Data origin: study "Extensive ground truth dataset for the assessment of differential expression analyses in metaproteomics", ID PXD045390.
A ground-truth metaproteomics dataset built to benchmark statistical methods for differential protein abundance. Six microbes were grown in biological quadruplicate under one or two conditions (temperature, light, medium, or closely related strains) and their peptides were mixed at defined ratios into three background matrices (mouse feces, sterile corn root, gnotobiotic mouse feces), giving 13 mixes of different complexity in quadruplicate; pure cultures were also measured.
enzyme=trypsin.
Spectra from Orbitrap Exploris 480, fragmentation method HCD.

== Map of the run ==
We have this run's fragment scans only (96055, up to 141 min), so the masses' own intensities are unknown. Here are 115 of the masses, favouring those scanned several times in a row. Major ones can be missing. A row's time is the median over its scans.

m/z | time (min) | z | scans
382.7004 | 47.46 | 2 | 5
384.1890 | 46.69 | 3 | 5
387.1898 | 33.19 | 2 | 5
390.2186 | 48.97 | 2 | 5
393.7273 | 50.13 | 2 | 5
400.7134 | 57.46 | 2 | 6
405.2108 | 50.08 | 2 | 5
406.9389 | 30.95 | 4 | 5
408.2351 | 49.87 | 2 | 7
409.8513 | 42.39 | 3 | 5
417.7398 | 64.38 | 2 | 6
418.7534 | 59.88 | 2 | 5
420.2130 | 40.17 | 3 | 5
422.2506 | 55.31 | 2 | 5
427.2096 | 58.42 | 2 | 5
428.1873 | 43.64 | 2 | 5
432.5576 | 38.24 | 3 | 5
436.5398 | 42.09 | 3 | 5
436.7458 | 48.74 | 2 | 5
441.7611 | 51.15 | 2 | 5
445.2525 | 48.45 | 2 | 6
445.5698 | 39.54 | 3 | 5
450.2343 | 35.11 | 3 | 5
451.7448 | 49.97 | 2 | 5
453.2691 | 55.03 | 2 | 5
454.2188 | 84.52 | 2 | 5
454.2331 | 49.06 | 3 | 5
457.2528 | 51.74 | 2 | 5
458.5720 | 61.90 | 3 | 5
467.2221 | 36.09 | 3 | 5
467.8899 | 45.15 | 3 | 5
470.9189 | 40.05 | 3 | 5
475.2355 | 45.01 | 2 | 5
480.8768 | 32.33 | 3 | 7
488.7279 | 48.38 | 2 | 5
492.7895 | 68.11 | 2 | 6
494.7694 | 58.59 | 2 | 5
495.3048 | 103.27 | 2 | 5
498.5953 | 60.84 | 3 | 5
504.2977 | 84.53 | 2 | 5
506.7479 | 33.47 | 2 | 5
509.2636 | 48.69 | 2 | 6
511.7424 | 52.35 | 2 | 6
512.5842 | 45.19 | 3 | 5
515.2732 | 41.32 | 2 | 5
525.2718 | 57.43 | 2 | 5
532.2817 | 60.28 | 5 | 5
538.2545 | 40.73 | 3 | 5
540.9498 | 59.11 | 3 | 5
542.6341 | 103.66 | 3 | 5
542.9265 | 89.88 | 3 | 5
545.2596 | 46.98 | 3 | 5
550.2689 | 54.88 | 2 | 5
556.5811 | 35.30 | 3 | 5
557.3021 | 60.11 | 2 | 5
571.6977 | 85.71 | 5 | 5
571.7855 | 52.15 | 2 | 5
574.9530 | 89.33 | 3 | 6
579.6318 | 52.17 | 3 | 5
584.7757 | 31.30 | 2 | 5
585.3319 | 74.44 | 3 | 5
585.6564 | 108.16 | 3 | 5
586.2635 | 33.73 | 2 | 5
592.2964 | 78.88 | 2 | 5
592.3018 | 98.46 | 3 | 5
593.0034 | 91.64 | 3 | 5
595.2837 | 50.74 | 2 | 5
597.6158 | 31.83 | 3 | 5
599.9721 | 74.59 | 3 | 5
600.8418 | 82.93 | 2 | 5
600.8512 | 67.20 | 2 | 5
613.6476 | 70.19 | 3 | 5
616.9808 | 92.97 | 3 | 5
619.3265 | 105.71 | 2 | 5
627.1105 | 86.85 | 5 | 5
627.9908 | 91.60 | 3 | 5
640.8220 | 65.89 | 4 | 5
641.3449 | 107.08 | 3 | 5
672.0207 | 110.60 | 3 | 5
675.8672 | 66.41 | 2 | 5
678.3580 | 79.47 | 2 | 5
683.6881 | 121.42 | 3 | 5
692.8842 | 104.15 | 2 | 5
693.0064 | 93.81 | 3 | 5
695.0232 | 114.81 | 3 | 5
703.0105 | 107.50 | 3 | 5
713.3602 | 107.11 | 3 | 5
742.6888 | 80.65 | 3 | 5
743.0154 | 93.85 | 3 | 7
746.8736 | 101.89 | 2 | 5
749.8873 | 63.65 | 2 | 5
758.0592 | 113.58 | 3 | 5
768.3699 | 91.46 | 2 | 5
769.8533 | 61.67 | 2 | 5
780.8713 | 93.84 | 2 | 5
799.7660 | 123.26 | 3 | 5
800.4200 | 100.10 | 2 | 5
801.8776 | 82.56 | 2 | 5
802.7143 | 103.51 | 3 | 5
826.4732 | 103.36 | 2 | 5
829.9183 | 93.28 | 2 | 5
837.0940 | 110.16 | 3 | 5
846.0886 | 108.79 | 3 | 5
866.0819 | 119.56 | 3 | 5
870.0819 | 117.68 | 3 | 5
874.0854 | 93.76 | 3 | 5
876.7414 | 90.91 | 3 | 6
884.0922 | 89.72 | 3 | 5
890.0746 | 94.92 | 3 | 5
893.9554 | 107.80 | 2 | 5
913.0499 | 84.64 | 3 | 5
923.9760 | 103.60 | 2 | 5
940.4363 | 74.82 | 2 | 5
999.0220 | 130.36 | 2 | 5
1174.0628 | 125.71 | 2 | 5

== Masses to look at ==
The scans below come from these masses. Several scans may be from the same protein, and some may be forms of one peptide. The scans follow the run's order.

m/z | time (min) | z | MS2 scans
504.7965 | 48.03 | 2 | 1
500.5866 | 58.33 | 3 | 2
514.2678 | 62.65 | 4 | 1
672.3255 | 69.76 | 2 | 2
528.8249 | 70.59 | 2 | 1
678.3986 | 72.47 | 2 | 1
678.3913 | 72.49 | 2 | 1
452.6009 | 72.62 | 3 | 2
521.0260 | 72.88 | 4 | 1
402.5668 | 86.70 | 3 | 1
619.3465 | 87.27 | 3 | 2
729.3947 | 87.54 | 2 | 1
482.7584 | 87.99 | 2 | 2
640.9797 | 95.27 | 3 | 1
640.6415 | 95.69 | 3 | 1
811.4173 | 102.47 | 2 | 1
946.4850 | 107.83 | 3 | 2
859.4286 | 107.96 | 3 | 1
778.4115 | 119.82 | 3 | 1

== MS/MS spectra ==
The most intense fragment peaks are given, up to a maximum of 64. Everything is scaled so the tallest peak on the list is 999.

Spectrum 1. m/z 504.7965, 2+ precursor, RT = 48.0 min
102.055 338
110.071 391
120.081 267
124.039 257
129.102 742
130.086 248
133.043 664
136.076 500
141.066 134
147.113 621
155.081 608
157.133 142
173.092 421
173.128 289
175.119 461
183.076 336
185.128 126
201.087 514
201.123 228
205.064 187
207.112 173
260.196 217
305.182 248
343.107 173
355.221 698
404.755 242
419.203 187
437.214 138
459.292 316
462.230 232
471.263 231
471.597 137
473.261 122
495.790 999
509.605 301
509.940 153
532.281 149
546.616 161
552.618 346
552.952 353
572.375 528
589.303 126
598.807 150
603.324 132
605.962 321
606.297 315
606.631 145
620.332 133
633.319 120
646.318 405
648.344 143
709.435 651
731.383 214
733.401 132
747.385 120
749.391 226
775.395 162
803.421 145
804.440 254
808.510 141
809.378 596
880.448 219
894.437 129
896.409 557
Plausible peptides:
* EAVHLAQLK (confident)
Source protein: phosphoenolpyruvate--protein phosphotransferase (ptsP, Q1MBB1, Rhizobium johnstonii)
Marked peaks:
495.790: precursor-H2O 2+
129.102: y1-H2O
355.221: y6 2+
709.435: y6
147.113: y1
572.375: y5
201.087: b2
173.092: a2
110.071: H immonium
102.055: a1
183.076: b2-H2O
459.292: y4
130.086: y1-NH3
404.755: y7 2+
749.391: b7
260.196: y2
731.383: b7-H2O
419.203: b4-H2O
157.133: internal LA-CO
808.510: y7
437.214: b4
603.324: b6-H2O
185.128: internal LA

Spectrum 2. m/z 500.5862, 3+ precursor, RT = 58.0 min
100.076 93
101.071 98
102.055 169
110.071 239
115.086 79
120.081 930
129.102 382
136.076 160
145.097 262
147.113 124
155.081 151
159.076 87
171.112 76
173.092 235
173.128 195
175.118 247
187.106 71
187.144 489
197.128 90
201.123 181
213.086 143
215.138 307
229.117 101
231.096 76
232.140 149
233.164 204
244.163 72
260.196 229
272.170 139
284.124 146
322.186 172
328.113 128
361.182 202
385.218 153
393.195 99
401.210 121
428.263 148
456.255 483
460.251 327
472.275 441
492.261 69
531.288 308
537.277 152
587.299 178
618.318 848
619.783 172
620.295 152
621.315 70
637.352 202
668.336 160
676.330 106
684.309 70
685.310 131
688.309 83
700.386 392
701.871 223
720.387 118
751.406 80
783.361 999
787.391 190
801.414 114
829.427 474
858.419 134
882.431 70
Plausible peptides:
* RALDPDDVSAVEGR (confident)
Source protein: Beta-lactamase family protein (RL1885, Q1MI31, Rhizobium johnstonii)
Marked peaks:
783.361: b7
618.318: y6
456.255: b4
460.251: y4
531.288: y5
175.118: y1
361.182: y3
102.055: E immonium
668.336: b6
232.140: y2
428.263: a4
328.113: internal DPD
882.431: b8

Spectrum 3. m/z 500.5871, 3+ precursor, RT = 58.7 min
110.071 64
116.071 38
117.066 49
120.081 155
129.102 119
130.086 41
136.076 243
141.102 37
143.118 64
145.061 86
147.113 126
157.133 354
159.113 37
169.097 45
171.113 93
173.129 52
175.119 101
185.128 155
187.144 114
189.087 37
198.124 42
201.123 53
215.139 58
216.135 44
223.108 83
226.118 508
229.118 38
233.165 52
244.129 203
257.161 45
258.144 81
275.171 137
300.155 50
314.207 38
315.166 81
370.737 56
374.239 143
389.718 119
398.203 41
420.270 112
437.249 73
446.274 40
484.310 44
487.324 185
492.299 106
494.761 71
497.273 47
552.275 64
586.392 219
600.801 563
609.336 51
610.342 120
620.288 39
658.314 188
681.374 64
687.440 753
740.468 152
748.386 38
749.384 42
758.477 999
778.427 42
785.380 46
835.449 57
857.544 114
Plausible peptides:
* ALDPDDVSAVEGRR (fairly confident)
Source protein: Beta-lactamase family protein (RL1885, Q1MI31, Rhizobium johnstonii)
Marked peaks:
600.801: y11 2+
157.133: a2
658.314: y12 2+
185.128: b2
175.119: y1
437.249: y8 2+
494.761: y9 2+
552.275: y10 2+
300.155: b3
Probably co-isolated: GSVATVLVQK (2+, m/z 501.30): b2 145.061, y1 147.113, b3 244.129, y2 275.171, b4 315.166, y3 374.239, y4 487.324, y5 586.392, y6 687.440, y7 758.477, y8 857.544

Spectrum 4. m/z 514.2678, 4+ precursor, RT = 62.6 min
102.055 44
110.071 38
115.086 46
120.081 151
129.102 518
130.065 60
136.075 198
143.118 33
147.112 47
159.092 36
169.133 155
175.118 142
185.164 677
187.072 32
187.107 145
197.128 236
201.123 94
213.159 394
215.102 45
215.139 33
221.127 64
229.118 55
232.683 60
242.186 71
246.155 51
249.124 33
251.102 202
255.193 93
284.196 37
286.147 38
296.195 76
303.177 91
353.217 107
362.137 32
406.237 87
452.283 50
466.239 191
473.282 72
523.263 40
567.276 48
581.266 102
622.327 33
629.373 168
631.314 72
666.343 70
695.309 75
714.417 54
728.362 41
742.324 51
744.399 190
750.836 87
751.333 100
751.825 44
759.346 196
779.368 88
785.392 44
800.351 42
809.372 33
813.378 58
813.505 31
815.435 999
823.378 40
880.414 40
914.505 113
Plausible peptides:
* IKPVVPGRPDWNNDYQR (fairly confident)
Source protein: Beta-lactamase family protein (RL1885, Q1MI31, Rhizobium johnstonii)
Marked peaks:
136.075: Y immonium
759.346: y12 2+
466.239: y3
175.118: y1
581.266: y4
751.333: y12-NH3 2+ M+1
303.177: y2
750.836: y12-NH3 2+
695.309: y5
242.186: b2
286.147: y2-NH3
159.092: W immonium
Probably co-isolated: IVADGVNALR (2+, m/z 514.30): b2 213.159, b3 284.196, y4 473.282, y6 629.373, y7 744.399, y8 815.435, y9 914.505

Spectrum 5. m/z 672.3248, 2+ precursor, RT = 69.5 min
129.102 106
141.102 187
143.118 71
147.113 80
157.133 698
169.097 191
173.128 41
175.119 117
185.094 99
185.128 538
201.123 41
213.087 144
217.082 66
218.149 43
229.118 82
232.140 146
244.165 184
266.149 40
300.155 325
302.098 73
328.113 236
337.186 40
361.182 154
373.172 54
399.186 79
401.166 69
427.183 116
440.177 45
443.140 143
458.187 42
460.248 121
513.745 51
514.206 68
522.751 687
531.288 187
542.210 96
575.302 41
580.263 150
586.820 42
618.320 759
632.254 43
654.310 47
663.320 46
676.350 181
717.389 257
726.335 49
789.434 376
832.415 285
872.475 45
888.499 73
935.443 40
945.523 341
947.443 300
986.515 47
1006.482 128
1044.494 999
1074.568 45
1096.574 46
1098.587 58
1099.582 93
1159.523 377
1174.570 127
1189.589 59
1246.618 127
Relative to scan 2, the neutral mass is about 156.10 Da lighter. The peaks in common include scan 2's y1, y2, y3, y4, y5 and y6. Shifted by that mass: scan 2's b4 to 300.155 (b3 here), b8 to 726.335 (b7 here).
Plausible peptides:
* ALDPDDVSAVEGR (confident)
Source protein: Beta-lactamase family protein (RL1885, Q1MI31, Rhizobium johnstonii)
Marked peaks:
1044.494: y10
618.320: y6
157.133: a2
522.751: y10 2+
185.128: b2
1159.523: y11
300.155: b3
947.443: y9
832.415: y8
717.389: y7
328.113: internal DPD
531.288: y5
361.182: y3
580.263: y11 2+
232.140: y2
213.087: internal DP
443.140: internal DPDD
460.248: y4
175.119: y1
427.183: internal PDDV
229.118: internal LD
373.172: internal DVSA
513.745: y10-H2O 2+
726.335: b7
663.320: precursor-H2O 2+
201.123: internal LD-CO

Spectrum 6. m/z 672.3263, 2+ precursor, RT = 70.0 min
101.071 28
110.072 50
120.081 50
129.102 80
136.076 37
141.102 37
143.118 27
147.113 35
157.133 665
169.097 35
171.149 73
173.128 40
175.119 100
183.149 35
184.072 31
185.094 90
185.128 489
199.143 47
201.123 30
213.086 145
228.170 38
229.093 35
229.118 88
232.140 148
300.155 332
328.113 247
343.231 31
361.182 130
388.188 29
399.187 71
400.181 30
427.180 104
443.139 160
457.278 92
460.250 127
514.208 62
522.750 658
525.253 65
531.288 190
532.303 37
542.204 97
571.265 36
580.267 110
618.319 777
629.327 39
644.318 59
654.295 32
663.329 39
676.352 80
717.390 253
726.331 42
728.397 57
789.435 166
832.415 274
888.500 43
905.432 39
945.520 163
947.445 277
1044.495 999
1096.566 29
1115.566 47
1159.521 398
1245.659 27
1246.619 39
The same precursor as scan 5 and at about the same time. The peaks in common include scan 5's y6, y7, y8, y9, y10, y10 2+, y11 and y11 2+.
Plausible peptides:
* ALDPDDVSAVEGR (confident)
Source protein: Beta-lactamase family protein (RL1885, Q1MI31, Rhizobium johnstonii)
Marked peaks:
1044.495: y10
618.319: y6
157.133: a2
522.750: y10 2+
185.128: b2
1159.521: y11
300.155: b3
947.445: y9
832.415: y8
717.390: y7
328.113: internal DPD
531.288: y5
443.139: internal DPDD
232.140: y2
213.086: internal DP
361.182: y3
460.250: y4
580.267: y11 2+
427.180: internal PDDV
175.119: y1
229.118: internal LD
726.331: b7
201.123: internal LD-CO

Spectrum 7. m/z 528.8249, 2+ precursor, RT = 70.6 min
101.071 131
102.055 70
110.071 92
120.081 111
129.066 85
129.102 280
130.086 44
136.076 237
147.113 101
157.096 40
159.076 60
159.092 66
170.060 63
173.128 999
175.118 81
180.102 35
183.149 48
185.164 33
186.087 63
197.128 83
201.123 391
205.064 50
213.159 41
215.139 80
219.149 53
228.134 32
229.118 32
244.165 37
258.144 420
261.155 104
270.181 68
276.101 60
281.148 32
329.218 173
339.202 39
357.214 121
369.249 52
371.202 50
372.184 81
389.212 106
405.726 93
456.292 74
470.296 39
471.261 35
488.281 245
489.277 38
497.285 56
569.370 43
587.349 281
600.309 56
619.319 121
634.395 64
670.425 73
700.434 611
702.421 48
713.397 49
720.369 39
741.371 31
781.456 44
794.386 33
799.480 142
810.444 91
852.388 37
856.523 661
Plausible peptides:
* SLGVLVVQNK (confident)
Source protein: phosphoenolpyruvate--protein phosphotransferase (ptsP, Q1MBB1, Rhizobium johnstonii)
Marked peaks:
173.128: a2
856.523: y8
700.434: y6
258.144: b3
201.123: b2
587.349: y5
129.102: y1-H2O
488.281: y4
329.218: a4
101.071: Q immonium
357.214: b4
389.212: y3
261.155: y2
147.113: y1
372.184: y3-NH3
270.181: internal LGV
369.249: internal GVLV
371.202: y3-H2O
130.086: y1-NH3
569.370: b6
213.159: internal VL
157.096: internal GV
339.202: b4-H2O
470.296: b5
185.164: internal VL-CO
228.134: internal VQ

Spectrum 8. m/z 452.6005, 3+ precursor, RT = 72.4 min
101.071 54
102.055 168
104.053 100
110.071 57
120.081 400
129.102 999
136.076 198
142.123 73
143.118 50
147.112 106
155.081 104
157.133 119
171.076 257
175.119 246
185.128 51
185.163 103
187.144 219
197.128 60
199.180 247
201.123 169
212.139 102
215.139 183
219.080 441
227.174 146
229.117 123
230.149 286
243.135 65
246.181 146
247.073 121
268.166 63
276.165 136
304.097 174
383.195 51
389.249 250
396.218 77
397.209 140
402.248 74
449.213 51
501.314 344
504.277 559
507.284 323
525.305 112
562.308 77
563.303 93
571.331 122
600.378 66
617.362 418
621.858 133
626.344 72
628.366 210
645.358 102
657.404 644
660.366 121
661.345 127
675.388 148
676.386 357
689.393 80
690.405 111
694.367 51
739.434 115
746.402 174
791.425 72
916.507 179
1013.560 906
Plausible peptides:
* ITKPGLELDLTR (confident)
Source protein: phosphoenolpyruvate--protein phosphotransferase (ptsP, Q1MBB1, Rhizobium johnstonii)
Marked peaks:
1013.560: y9
504.277: y4
617.362: y5
507.284: y9 2+
389.249: y3
175.119: y1
187.144: a2
215.139: b2
916.507: y8
746.402: y6
102.055: E immonium
397.209: internal PGLE
276.165: y2
621.858: y11 2+
571.331: y10 2+
739.434: b7
268.166: internal PGL
197.128: b2-H2O

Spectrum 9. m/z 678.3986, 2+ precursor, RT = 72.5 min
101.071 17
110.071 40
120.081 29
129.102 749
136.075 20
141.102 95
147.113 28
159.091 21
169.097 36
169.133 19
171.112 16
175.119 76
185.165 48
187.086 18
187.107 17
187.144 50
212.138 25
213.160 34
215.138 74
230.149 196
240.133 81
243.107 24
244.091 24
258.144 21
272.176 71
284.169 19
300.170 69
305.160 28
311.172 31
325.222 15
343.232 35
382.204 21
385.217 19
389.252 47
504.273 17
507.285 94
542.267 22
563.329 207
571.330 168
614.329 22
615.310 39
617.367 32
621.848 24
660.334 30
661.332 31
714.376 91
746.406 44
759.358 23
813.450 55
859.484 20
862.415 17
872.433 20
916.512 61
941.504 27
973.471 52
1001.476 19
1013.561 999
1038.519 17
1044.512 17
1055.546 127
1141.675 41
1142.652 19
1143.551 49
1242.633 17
The same neutral mass as scan 8, at another charge and at about the same time. Recurring here: that scan's y4, y5, y6, y8, y9, y9 2+, y10 2+ and y11 2+.
Plausible peptides:
* ITKPGLELDLTR (confident)
Source protein: phosphoenolpyruvate--protein phosphotransferase (ptsP, Q1MBB1, Rhizobium johnstonii)
Marked peaks:
1013.561: y9
571.330: y10 2+
507.285: y9 2+
175.119: y1
215.138: b2
916.512: y8
187.144: a2
389.252: y3
746.406: y6
1141.675: y10
343.232: b3
617.367: y5
621.848: y11 2+
859.484: y7
504.273: y4
325.222: b3-H2O

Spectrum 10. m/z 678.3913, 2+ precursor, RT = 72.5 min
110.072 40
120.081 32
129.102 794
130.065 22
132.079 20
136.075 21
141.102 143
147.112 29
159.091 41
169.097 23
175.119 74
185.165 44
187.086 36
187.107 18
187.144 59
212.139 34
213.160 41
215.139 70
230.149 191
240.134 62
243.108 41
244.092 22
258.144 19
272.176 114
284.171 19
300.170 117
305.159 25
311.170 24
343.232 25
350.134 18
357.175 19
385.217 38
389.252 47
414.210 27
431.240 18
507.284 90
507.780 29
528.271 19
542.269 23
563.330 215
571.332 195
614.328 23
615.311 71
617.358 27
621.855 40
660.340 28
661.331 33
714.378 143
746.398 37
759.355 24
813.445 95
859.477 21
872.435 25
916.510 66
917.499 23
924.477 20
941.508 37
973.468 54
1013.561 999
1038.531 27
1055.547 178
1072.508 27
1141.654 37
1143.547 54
Same neutral mass as scan 8, in a different charge state and at about the same time. Shared peaks include that scan's y3, y5, y6, y8, y9, y9 2+, y10 2+ and y11 2+.
Plausible peptides:
* ITKPGLELDLTR (fairly confident)
Source protein: phosphoenolpyruvate--protein phosphotransferase (ptsP, Q1MBB1, Rhizobium johnstonii)
Marked peaks:
1013.561: y9
571.332: y10 2+
507.284: y9 2+
175.119: y1
215.139: b2
916.510: y8
187.144: a2
389.252: y3
621.855: y11 2+
746.398: y6
1141.654: y10
617.358: y5
343.232: b3
859.477: y7

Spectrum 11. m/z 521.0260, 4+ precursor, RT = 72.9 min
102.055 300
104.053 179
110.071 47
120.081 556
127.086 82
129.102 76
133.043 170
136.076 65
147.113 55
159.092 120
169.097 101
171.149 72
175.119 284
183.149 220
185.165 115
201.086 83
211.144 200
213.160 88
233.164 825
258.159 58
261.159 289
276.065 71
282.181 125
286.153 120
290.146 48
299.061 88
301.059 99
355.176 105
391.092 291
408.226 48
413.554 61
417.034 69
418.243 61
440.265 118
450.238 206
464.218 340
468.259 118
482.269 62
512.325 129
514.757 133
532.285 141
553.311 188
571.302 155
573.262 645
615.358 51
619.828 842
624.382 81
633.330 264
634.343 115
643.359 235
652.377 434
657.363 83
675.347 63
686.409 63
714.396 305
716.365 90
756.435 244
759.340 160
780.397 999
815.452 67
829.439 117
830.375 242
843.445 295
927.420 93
Plausible peptides:
* LRELMAEPLEPQDRLDR (confident)
Source protein: phosphoenolpyruvate--protein phosphotransferase (ptsP, Q1MBB1, Rhizobium johnstonii)
Marked peaks:
619.828: y10 2+
714.396: b6
102.055: E immonium
843.445: b7
175.119: y1
643.359: b5
450.238: y7 2+
104.053: M immonium
571.302: y9 2+
514.757: y8 2+
127.086: b2-NH3 2+
675.347: y11-H2O 2+
413.554: y10 3+
290.146: y2
Probably co-isolated: LPAWPGEDR (2+, m/z 520.76): b2 211.144, b3 282.181, b4 468.259, y5 573.262, y6 759.340, y7 830.375

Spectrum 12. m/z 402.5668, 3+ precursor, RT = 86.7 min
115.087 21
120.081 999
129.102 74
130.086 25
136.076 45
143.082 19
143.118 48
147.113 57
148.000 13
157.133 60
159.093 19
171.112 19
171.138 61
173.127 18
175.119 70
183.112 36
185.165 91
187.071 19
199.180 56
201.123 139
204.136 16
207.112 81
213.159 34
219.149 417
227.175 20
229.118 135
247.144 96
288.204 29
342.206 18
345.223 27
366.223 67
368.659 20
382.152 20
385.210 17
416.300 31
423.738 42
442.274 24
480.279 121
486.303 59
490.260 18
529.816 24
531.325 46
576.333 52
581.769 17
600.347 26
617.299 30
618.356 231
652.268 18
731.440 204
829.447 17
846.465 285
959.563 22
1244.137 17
Plausible peptides:
* FVLDLSDRLK (confident)
Source protein: Beta-lactamase family protein (RL1885, Q1MI31, Rhizobium johnstonii)
Marked peaks:
120.081: F immonium
219.149: a2
846.465: y7
618.356: y5
731.440: y6
201.123: internal LS
229.118: internal LD
480.279: y8 2+
247.144: b2
185.165: internal VL-CO
129.102: y1-H2O
366.223: y6 2+
147.113: y1
531.325: y4
423.738: y7 2+
183.112: internal LS-H2O
213.159: internal VL
416.300: y3
600.347: y5-H2O
130.086: y1-NH3
529.816: y9 2+
173.127: internal LS-CO
829.447: y7-NH3

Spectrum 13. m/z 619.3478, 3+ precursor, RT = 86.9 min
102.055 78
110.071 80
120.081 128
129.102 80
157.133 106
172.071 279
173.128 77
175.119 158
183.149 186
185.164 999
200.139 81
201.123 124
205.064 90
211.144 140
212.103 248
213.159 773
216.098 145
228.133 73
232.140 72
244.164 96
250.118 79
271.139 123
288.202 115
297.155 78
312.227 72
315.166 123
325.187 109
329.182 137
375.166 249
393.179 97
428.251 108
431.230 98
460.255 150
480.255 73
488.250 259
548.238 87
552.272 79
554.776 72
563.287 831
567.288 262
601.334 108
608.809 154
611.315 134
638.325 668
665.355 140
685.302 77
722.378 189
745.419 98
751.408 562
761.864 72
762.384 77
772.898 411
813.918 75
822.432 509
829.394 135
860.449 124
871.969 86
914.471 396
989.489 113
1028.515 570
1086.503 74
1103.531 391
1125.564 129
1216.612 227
Plausible peptides:
* IVVTNLLNEDAEKEIR (fairly confident)
Source protein: phosphoenolpyruvate--protein phosphotransferase (ptsP, Q1MBB1, Rhizobium johnstonii)
Marked peaks:
185.164: a2
213.159: b2
822.432: y14 2+
772.898: y13 2+
1103.531: y9
1216.612: y10
722.378: y12 2+
175.119: y1
608.809: y10 2+
665.355: y11 2+
329.182: y5-NH3 2+
860.449: y7
315.166: internal VTN
288.202: y2
989.489: y8
428.251: internal VTNL
745.419: y6
871.969: y15 2+
552.272: y9 2+
297.155: internal VTN-H2O
102.055: E immonium
813.918: y14-NH3 2+
1086.503: y9-NH3
312.227: b3
Probably co-isolated: LPNYLASTGFR (2+, m/z 619.83): b2 211.144, b3 325.187, y4 480.255, b4 488.250, y5 567.288, b5 601.334, y6 638.325, y7 751.408, y8 914.471, y9 1028.515, y10 1125.564

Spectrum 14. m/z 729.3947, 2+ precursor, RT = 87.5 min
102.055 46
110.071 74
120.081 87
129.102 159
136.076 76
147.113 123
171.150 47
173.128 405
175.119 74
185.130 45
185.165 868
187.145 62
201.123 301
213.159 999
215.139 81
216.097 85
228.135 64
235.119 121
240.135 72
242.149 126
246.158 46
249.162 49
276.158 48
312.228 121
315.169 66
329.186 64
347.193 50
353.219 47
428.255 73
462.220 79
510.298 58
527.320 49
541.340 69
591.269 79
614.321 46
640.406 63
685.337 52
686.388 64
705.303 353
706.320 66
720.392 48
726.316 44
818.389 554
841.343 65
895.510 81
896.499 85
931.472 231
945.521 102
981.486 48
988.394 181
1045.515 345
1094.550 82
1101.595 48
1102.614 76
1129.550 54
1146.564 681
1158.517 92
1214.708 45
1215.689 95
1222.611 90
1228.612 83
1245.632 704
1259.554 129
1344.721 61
Plausible peptides:
* IVVTNLLNEDAEK (confident)
Source protein: phosphoenolpyruvate--protein phosphotransferase (ptsP, Q1MBB1, Rhizobium johnstonii)
Marked peaks:
213.159: b2
185.165: a2
1245.632: y11
1146.564: y10
818.389: y7
173.128: internal VT-CO
705.303: y6
1045.515: y9
201.123: internal VT
931.472: y8
129.102: y1-H2O
147.113: y1
312.228: b3
216.097: internal TN
1228.612: y11-NH3
462.220: y4
591.269: y5
315.169: internal VTN
329.186: y3-H2O
228.135: internal NL
640.406: b6
510.298: b5-NH3
1129.550: y10-NH3
347.193: y3
527.320: b5
276.158: y2
720.392: precursor-H2O 2+
614.321: y11-H2O 2+
102.055: E immonium

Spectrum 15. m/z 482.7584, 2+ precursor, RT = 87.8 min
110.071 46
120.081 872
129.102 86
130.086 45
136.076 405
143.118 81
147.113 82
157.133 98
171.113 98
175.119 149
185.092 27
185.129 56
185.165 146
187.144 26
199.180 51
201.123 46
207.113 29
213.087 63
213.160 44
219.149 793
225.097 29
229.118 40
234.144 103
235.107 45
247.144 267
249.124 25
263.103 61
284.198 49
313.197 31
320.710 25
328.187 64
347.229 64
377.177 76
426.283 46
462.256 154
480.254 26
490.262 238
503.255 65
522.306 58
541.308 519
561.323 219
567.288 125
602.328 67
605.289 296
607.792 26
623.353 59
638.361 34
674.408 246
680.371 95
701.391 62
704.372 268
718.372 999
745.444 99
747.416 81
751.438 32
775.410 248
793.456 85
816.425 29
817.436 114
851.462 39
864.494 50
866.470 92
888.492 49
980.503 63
Compared with scan 12, this peptide measures about 241.18 Da lighter. The peaks in common include scan 12's b2. Shifted by that mass: that scan's y3 to 175.119 (y1 here), y5 to 377.177 (y3 here), y6 to 490.262 (y4 here), y7 to 605.289 (y5 here).
Plausible peptides:
* FVLDLSDR (confident)
Source protein: Beta-lactamase family protein (RL1885, Q1MI31, Rhizobium johnstonii)
Marked peaks:
718.372: y6
120.081: F immonium
219.149: a2
605.289: y5
247.144: b2
490.262: y4
175.119: y1
185.165: internal VL-CO
817.436: y7
377.177: y3
328.187: internal VLD
201.123: internal LS
213.160: internal VL
229.118: internal LD
Probably co-isolated: RVGIDYALVDLSK (3+, m/z 483.61): y1 147.113, y2 234.144, b3 313.197, y3 347.229, b4 426.283, y4 462.256, b5 541.308, y5 561.323, y6 674.408, b6 704.372, y7 745.444, b7 775.410, b8 888.492

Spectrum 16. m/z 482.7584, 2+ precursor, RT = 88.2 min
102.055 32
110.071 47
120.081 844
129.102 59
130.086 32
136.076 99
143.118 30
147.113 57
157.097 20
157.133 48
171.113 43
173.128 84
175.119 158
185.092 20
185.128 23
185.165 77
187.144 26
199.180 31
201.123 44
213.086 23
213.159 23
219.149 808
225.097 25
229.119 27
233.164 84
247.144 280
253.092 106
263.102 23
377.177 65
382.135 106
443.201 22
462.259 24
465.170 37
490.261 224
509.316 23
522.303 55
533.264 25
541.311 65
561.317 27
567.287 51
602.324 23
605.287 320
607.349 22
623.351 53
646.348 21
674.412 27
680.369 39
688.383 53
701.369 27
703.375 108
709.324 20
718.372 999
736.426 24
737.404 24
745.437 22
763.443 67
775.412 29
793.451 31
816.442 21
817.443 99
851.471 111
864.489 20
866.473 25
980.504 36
The same precursor as scan 15 and at about the same time. The peaks in common include scan 15's b2, y1, y3, y4, y5, y6 and y7.
Plausible peptides:
* FVLDLSDR (confident)
Source protein: Beta-lactamase family protein (RL1885, Q1MI31, Rhizobium johnstonii)
Marked peaks:
718.372: y6
120.081: F immonium
219.149: a2
605.287: y5
247.144: b2
490.261: y4
175.119: y1
817.443: y7
173.128: internal LS-CO
185.165: internal VL-CO
377.177: y3
201.123: internal LS
229.119: internal LD
213.159: internal VL
Probably co-isolated: VALLSFGTR (2+, m/z 482.28): b2 171.113, y5 567.287, y6 680.369, y7 793.451, y8 864.489

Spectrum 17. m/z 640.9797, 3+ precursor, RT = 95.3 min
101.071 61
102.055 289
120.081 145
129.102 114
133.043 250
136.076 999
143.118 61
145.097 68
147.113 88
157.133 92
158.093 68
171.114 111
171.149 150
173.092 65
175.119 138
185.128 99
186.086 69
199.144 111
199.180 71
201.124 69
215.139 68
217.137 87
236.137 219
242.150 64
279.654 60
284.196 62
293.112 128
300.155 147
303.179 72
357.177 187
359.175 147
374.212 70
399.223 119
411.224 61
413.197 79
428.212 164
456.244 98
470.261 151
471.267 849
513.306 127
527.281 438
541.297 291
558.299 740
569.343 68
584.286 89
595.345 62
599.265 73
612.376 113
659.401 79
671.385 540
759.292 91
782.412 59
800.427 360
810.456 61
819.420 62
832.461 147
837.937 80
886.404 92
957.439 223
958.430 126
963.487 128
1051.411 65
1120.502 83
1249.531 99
Plausible peptides:
* VVC[Carbamidomethyl]PSLDDAYELSPAGAR selected as M+1 (confident)
Source protein: Beta-lactamase family protein (RL1885, Q1MI31, Rhizobium johnstonii)
Marked peaks:
136.076: Y immonium
471.267: y5
558.299: y6
671.385: y7
800.427: y8
102.055: E immonium
133.043: C(cam) immonium
957.439: b9
236.137: y5 2+
171.149: a2
359.175: b3
175.119: y1
963.487: y9
293.112: internal YE
199.144: b2
1249.531: b11
886.404: b8
1120.502: b10
599.265: internal PSLDDA
303.179: y3
374.212: y4
201.124: internal SL
158.093: y1-NH3
279.654: y6 2+
782.412: y8-H2O

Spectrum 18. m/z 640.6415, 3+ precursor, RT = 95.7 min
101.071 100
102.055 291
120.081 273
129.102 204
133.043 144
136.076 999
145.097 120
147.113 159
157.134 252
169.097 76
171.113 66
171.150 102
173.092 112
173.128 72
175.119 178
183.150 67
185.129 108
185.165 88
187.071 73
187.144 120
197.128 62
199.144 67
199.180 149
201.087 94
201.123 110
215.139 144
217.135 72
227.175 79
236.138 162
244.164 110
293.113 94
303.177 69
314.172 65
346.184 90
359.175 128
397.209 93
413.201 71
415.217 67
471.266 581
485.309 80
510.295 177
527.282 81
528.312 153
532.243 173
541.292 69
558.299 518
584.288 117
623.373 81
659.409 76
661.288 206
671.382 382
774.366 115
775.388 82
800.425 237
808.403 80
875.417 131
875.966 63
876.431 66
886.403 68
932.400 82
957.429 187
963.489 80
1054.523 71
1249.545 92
Plausible peptides:
* VVC[Carbamidomethyl]PSLDDAYELSPAGAR (confident)
Source protein: Beta-lactamase family protein (RL1885, Q1MI31, Rhizobium johnstonii)
Marked peaks:
136.076: Y immonium
471.266: y5
558.299: y6
671.382: y7
102.055: E immonium
800.425: y8
957.429: b9
175.119: y1
236.138: y5 2+
133.043: C(cam) immonium
359.175: b3
201.123: internal SL
171.150: a2
293.113: internal YE
1249.545: b11
963.489: y9
169.097: internal PA
187.071: internal DA
173.128: internal SL-CO
413.201: internal PSLD
303.177: y3
886.403: b8
199.144: b2

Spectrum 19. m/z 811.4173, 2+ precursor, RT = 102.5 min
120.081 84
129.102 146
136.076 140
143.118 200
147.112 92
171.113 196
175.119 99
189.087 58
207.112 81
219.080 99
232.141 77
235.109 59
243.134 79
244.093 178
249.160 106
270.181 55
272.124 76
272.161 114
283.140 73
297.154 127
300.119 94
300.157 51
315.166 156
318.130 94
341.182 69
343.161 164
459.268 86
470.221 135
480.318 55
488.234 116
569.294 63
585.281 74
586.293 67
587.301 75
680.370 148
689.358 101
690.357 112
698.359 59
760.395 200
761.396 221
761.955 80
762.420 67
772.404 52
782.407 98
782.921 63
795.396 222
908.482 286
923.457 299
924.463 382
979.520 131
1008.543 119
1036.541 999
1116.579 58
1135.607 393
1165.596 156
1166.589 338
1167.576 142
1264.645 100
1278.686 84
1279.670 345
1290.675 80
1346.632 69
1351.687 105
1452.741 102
Plausible peptides:
* ADGVLELYATEGLNR selected as M+1 (confident)
Source protein: phosphoenolpyruvate--protein phosphotransferase (ptsP, Q1MBB1, Rhizobium johnstonii)
Marked peaks:
1036.541: y9
924.463: y8 M+1
923.457: y8
761.396: y7 M+1
760.395: y7
244.093: b3
343.161: b4
1165.596: y10
315.166: a4
680.370: b7-H2O
136.076: Y immonium
690.357: y6 M+1
689.358: y6
175.119: y1
459.268: y4
272.124: internal DGV
585.281: b6
270.181: internal GVL
300.157: internal EGL

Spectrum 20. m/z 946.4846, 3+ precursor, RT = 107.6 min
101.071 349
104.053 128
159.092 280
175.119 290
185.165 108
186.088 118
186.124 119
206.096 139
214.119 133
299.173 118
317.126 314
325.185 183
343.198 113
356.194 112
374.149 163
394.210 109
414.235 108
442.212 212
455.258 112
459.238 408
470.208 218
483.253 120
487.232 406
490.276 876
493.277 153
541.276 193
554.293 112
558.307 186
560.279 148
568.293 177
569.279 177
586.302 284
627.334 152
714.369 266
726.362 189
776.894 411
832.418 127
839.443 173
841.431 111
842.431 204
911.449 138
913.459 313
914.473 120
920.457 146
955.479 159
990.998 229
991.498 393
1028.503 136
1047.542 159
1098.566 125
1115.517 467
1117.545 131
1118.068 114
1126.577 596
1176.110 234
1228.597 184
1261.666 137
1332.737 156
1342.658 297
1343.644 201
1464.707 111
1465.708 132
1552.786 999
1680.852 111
Plausible peptides:
* MGQGLVGTIAASAQPLNLSDAQSHPAFR (confident)
Source protein: phosphoenolpyruvate--protein phosphotransferase (ptsP, Q1MBB1, Rhizobium johnstonii)
Marked peaks:
1552.786: y14
490.276: y4
1126.577: y22 2+
1115.517: y10
776.894: y14 2+
459.238: a5
487.232: b5
991.498: y19 2+ M+1
101.071: Q immonium
317.126: b3
913.459: y8
1342.658: y12
175.119: y1
586.302: b6
714.369: y6
1176.110: y23 2+
990.998: y19 2+
470.208: b5-NH3
842.431: y7
726.362: b8-H2O
558.307: a6
1228.597: y11
325.185: internal PLN
569.279: b6-NH3
568.293: b6-H2O
839.443: b9-H2O
374.149: b4
955.479: y18 2+
1047.542: y20 2+
627.334: y5
1028.503: y9
104.053: M immonium
832.418: y15-NH3 2+
186.088: internal GQ
299.173: internal QGL
1118.068: y22-NH3 2+
343.198: internal GTIA
356.194: internal GQGL
1680.852: y15

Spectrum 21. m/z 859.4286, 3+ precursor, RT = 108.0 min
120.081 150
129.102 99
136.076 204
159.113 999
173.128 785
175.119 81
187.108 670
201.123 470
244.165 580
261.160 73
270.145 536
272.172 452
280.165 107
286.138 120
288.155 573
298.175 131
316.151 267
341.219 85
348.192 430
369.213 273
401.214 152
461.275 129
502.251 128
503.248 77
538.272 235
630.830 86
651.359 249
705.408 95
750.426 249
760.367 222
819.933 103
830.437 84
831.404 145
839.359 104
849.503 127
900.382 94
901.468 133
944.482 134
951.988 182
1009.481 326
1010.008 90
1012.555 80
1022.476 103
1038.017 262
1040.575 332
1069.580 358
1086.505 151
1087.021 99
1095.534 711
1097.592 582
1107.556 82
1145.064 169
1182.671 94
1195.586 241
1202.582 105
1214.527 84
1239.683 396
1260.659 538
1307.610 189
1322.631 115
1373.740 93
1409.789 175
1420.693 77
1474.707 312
Plausible peptides:
* SVTVDGDTYNDGIGLGYVVLHEPR (confident)
Source protein: phosphoenolpyruvate--protein phosphotransferase (ptsP, Q1MBB1, Rhizobium johnstonii)
Marked peaks:
159.113: a2
173.128: internal VT-CO
1095.534: y20 2+
187.108: b2
288.155: b3
270.145: b3-H2O
201.123: internal VT
272.172: y2
1239.683: y11
1069.580: y9
369.213: b4-H2O
316.151: internal TVD
1038.017: y19 2+
651.359: y5
750.426: y6
1195.586: y22 2+
538.272: y4
136.076: Y immonium
951.988: y17 2+
1409.789: y13
1145.064: y21 2+
401.214: y3
901.468: y16 2+
502.251: b5
849.503: y7
286.138: internal DGI
819.933: y15 2+
1087.021: y20-NH3 2+
1182.671: y10
341.219: internal GIGL
175.119: y1
1012.555: y8

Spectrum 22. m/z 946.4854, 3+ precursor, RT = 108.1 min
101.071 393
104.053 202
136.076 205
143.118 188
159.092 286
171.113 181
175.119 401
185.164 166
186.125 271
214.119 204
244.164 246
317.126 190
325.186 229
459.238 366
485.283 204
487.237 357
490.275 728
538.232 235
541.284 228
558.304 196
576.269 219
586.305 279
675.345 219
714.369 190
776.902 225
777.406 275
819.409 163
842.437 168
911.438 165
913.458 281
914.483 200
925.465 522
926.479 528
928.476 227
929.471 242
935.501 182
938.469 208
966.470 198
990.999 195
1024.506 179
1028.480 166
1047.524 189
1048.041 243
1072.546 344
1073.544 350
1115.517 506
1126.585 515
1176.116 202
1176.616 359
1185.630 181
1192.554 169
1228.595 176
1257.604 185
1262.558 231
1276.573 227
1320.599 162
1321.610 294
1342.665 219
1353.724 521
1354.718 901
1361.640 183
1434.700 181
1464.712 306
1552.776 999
Same precursor as scan 20 and at about the same time. Shared peaks include that scan's y11, y12, y14, y14 2+, y19 2+, y20 2+, y22 2+ and y23 2+.
Plausible peptides:
* MGQGLVGTIAASAQPLNLSDAQSHPAFR (confident)
Source protein: phosphoenolpyruvate--protein phosphotransferase (ptsP, Q1MBB1, Rhizobium johnstonii)
Marked peaks:
1552.776: y14
490.275: y4
1353.724: y27 2+
1126.585: y22 2+
1115.517: y10
175.119: y1
101.071: Q immonium
459.238: a5
1176.616: y23 2+ M+1
487.237: b5
913.458: y8
586.305: b6
777.406: y14 2+ M+1
929.471: b10 M+1
325.186: internal PLN
928.476: b10
776.902: y14 2+
1342.665: y12
104.053: M immonium
1176.116: y23 2+
558.304: a6
990.999: y19 2+
317.126: b3
714.369: y6
1047.524: y20 2+
1228.595: y11
842.437: y7
1028.480: y9
911.438: y17-NH3 2+
Probably co-isolated: LGYGM[Oxidation]PALFPDEVPGGVR (2+, m/z 945.97): b2 171.113, y5 485.283, b5 538.232, b8 819.409, y10 1072.546, y11 1185.630

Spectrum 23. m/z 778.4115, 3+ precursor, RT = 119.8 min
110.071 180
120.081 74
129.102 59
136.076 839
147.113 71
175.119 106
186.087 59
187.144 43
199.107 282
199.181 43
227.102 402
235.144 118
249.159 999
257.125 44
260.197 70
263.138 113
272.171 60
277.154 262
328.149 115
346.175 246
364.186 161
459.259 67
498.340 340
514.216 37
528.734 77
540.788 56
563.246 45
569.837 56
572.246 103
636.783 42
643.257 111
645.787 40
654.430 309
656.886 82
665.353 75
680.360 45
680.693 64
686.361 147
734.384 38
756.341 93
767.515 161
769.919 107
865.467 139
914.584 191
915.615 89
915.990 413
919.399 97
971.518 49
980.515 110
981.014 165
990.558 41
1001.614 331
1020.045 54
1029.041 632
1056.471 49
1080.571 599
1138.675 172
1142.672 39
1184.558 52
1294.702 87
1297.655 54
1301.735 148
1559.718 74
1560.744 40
Plausible peptides:
* YLPETGEEIYHSFLGVPILR (confident)
Source protein: phosphoenolpyruvate--protein phosphotransferase (ptsP, Q1MBB1, Rhizobium johnstonii)
Marked peaks:
249.159: a2
136.076: Y immonium
1029.041: y18 2+
915.990: y16 2+
227.102: internal PE
498.340: y4
1001.614: y9
654.430: y6
199.107: internal PE-CO
277.154: b2
914.584: y8
110.071: H immonium
1138.675: y10
981.014: y17 2+ M+1
767.515: y7
1301.735: y11
686.361: y18 3+
865.467: y15 2+
328.149: internal PET
643.257: internal PETGEE
980.515: y17 2+
175.119: y1
919.399: b8
120.081: F immonium
569.837: y10 2+
514.216: internal PETGE

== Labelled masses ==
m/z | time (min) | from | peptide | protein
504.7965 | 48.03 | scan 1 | EAVHLAQLK | ptsP
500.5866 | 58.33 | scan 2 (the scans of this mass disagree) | RALDPDDVSAVEGR | Beta-lactamase family protein (Q1MI31)
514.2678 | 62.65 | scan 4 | IKPVVPGRPDWNNDYQR | Beta-lactamase family protein (Q1MI31)
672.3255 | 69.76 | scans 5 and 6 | ALDPDDVSAVEGR | Beta-lactamase family protein (Q1MI31)
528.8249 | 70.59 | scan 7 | SLGVLVVQNK | ptsP
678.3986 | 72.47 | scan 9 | ITKPGLELDLTR | ptsP
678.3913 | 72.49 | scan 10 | ITKPGLELDLTR | ptsP
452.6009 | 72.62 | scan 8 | ITKPGLELDLTR | ptsP
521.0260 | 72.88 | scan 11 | LRELMAEPLEPQDRLDR | ptsP
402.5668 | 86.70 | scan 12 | FVLDLSDRLK | Beta-lactamase family protein (Q1MI31)
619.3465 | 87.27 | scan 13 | IVVTNLLNEDAEKEIR | ptsP
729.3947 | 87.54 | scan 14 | IVVTNLLNEDAEK | ptsP
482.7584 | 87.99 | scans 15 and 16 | FVLDLSDR | Beta-lactamase family protein (Q1MI31)
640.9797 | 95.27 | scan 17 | VVC[Carbamidomethyl]PSLDDAYELSPAGAR selected as M+1 | Beta-lactamase family protein (Q1MI31)
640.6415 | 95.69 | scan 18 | VVC[Carbamidomethyl]PSLDDAYELSPAGAR | Beta-lactamase family protein (Q1MI31)
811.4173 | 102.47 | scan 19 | ADGVLELYATEGLNR selected as M+1 | ptsP
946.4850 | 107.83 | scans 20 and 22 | MGQGLVGTIAASAQPLNLSDAQSHPAFR | ptsP
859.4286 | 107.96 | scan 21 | SVTVDGDTYNDGIGLGYVVLHEPR | ptsP
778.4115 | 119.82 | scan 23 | YLPETGEEIYHSFLGVPILR | ptsP

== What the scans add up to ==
- Scans 1, 7, 8, 9, 10, 11, 13, 14, 19, 20, 21, 22 and 23: 10 peptides of phosphoenolpyruvate--protein phosphotransferase (ptsP, Q1MBB1, Rhizobium johnstonii). These scans cover residues 15-31, 52-123, 127-136 and 168-219 of its 755 residues.
- Scans 2, 3, 4, 5, 6, 12, 15, 16, 17 and 18: 7 peptides of Beta-lactamase family protein (RL1885, Q1MI31, Rhizobium johnstonii). These scans cover residues 452-469, 479-505 and 522-536 of its 544 residues.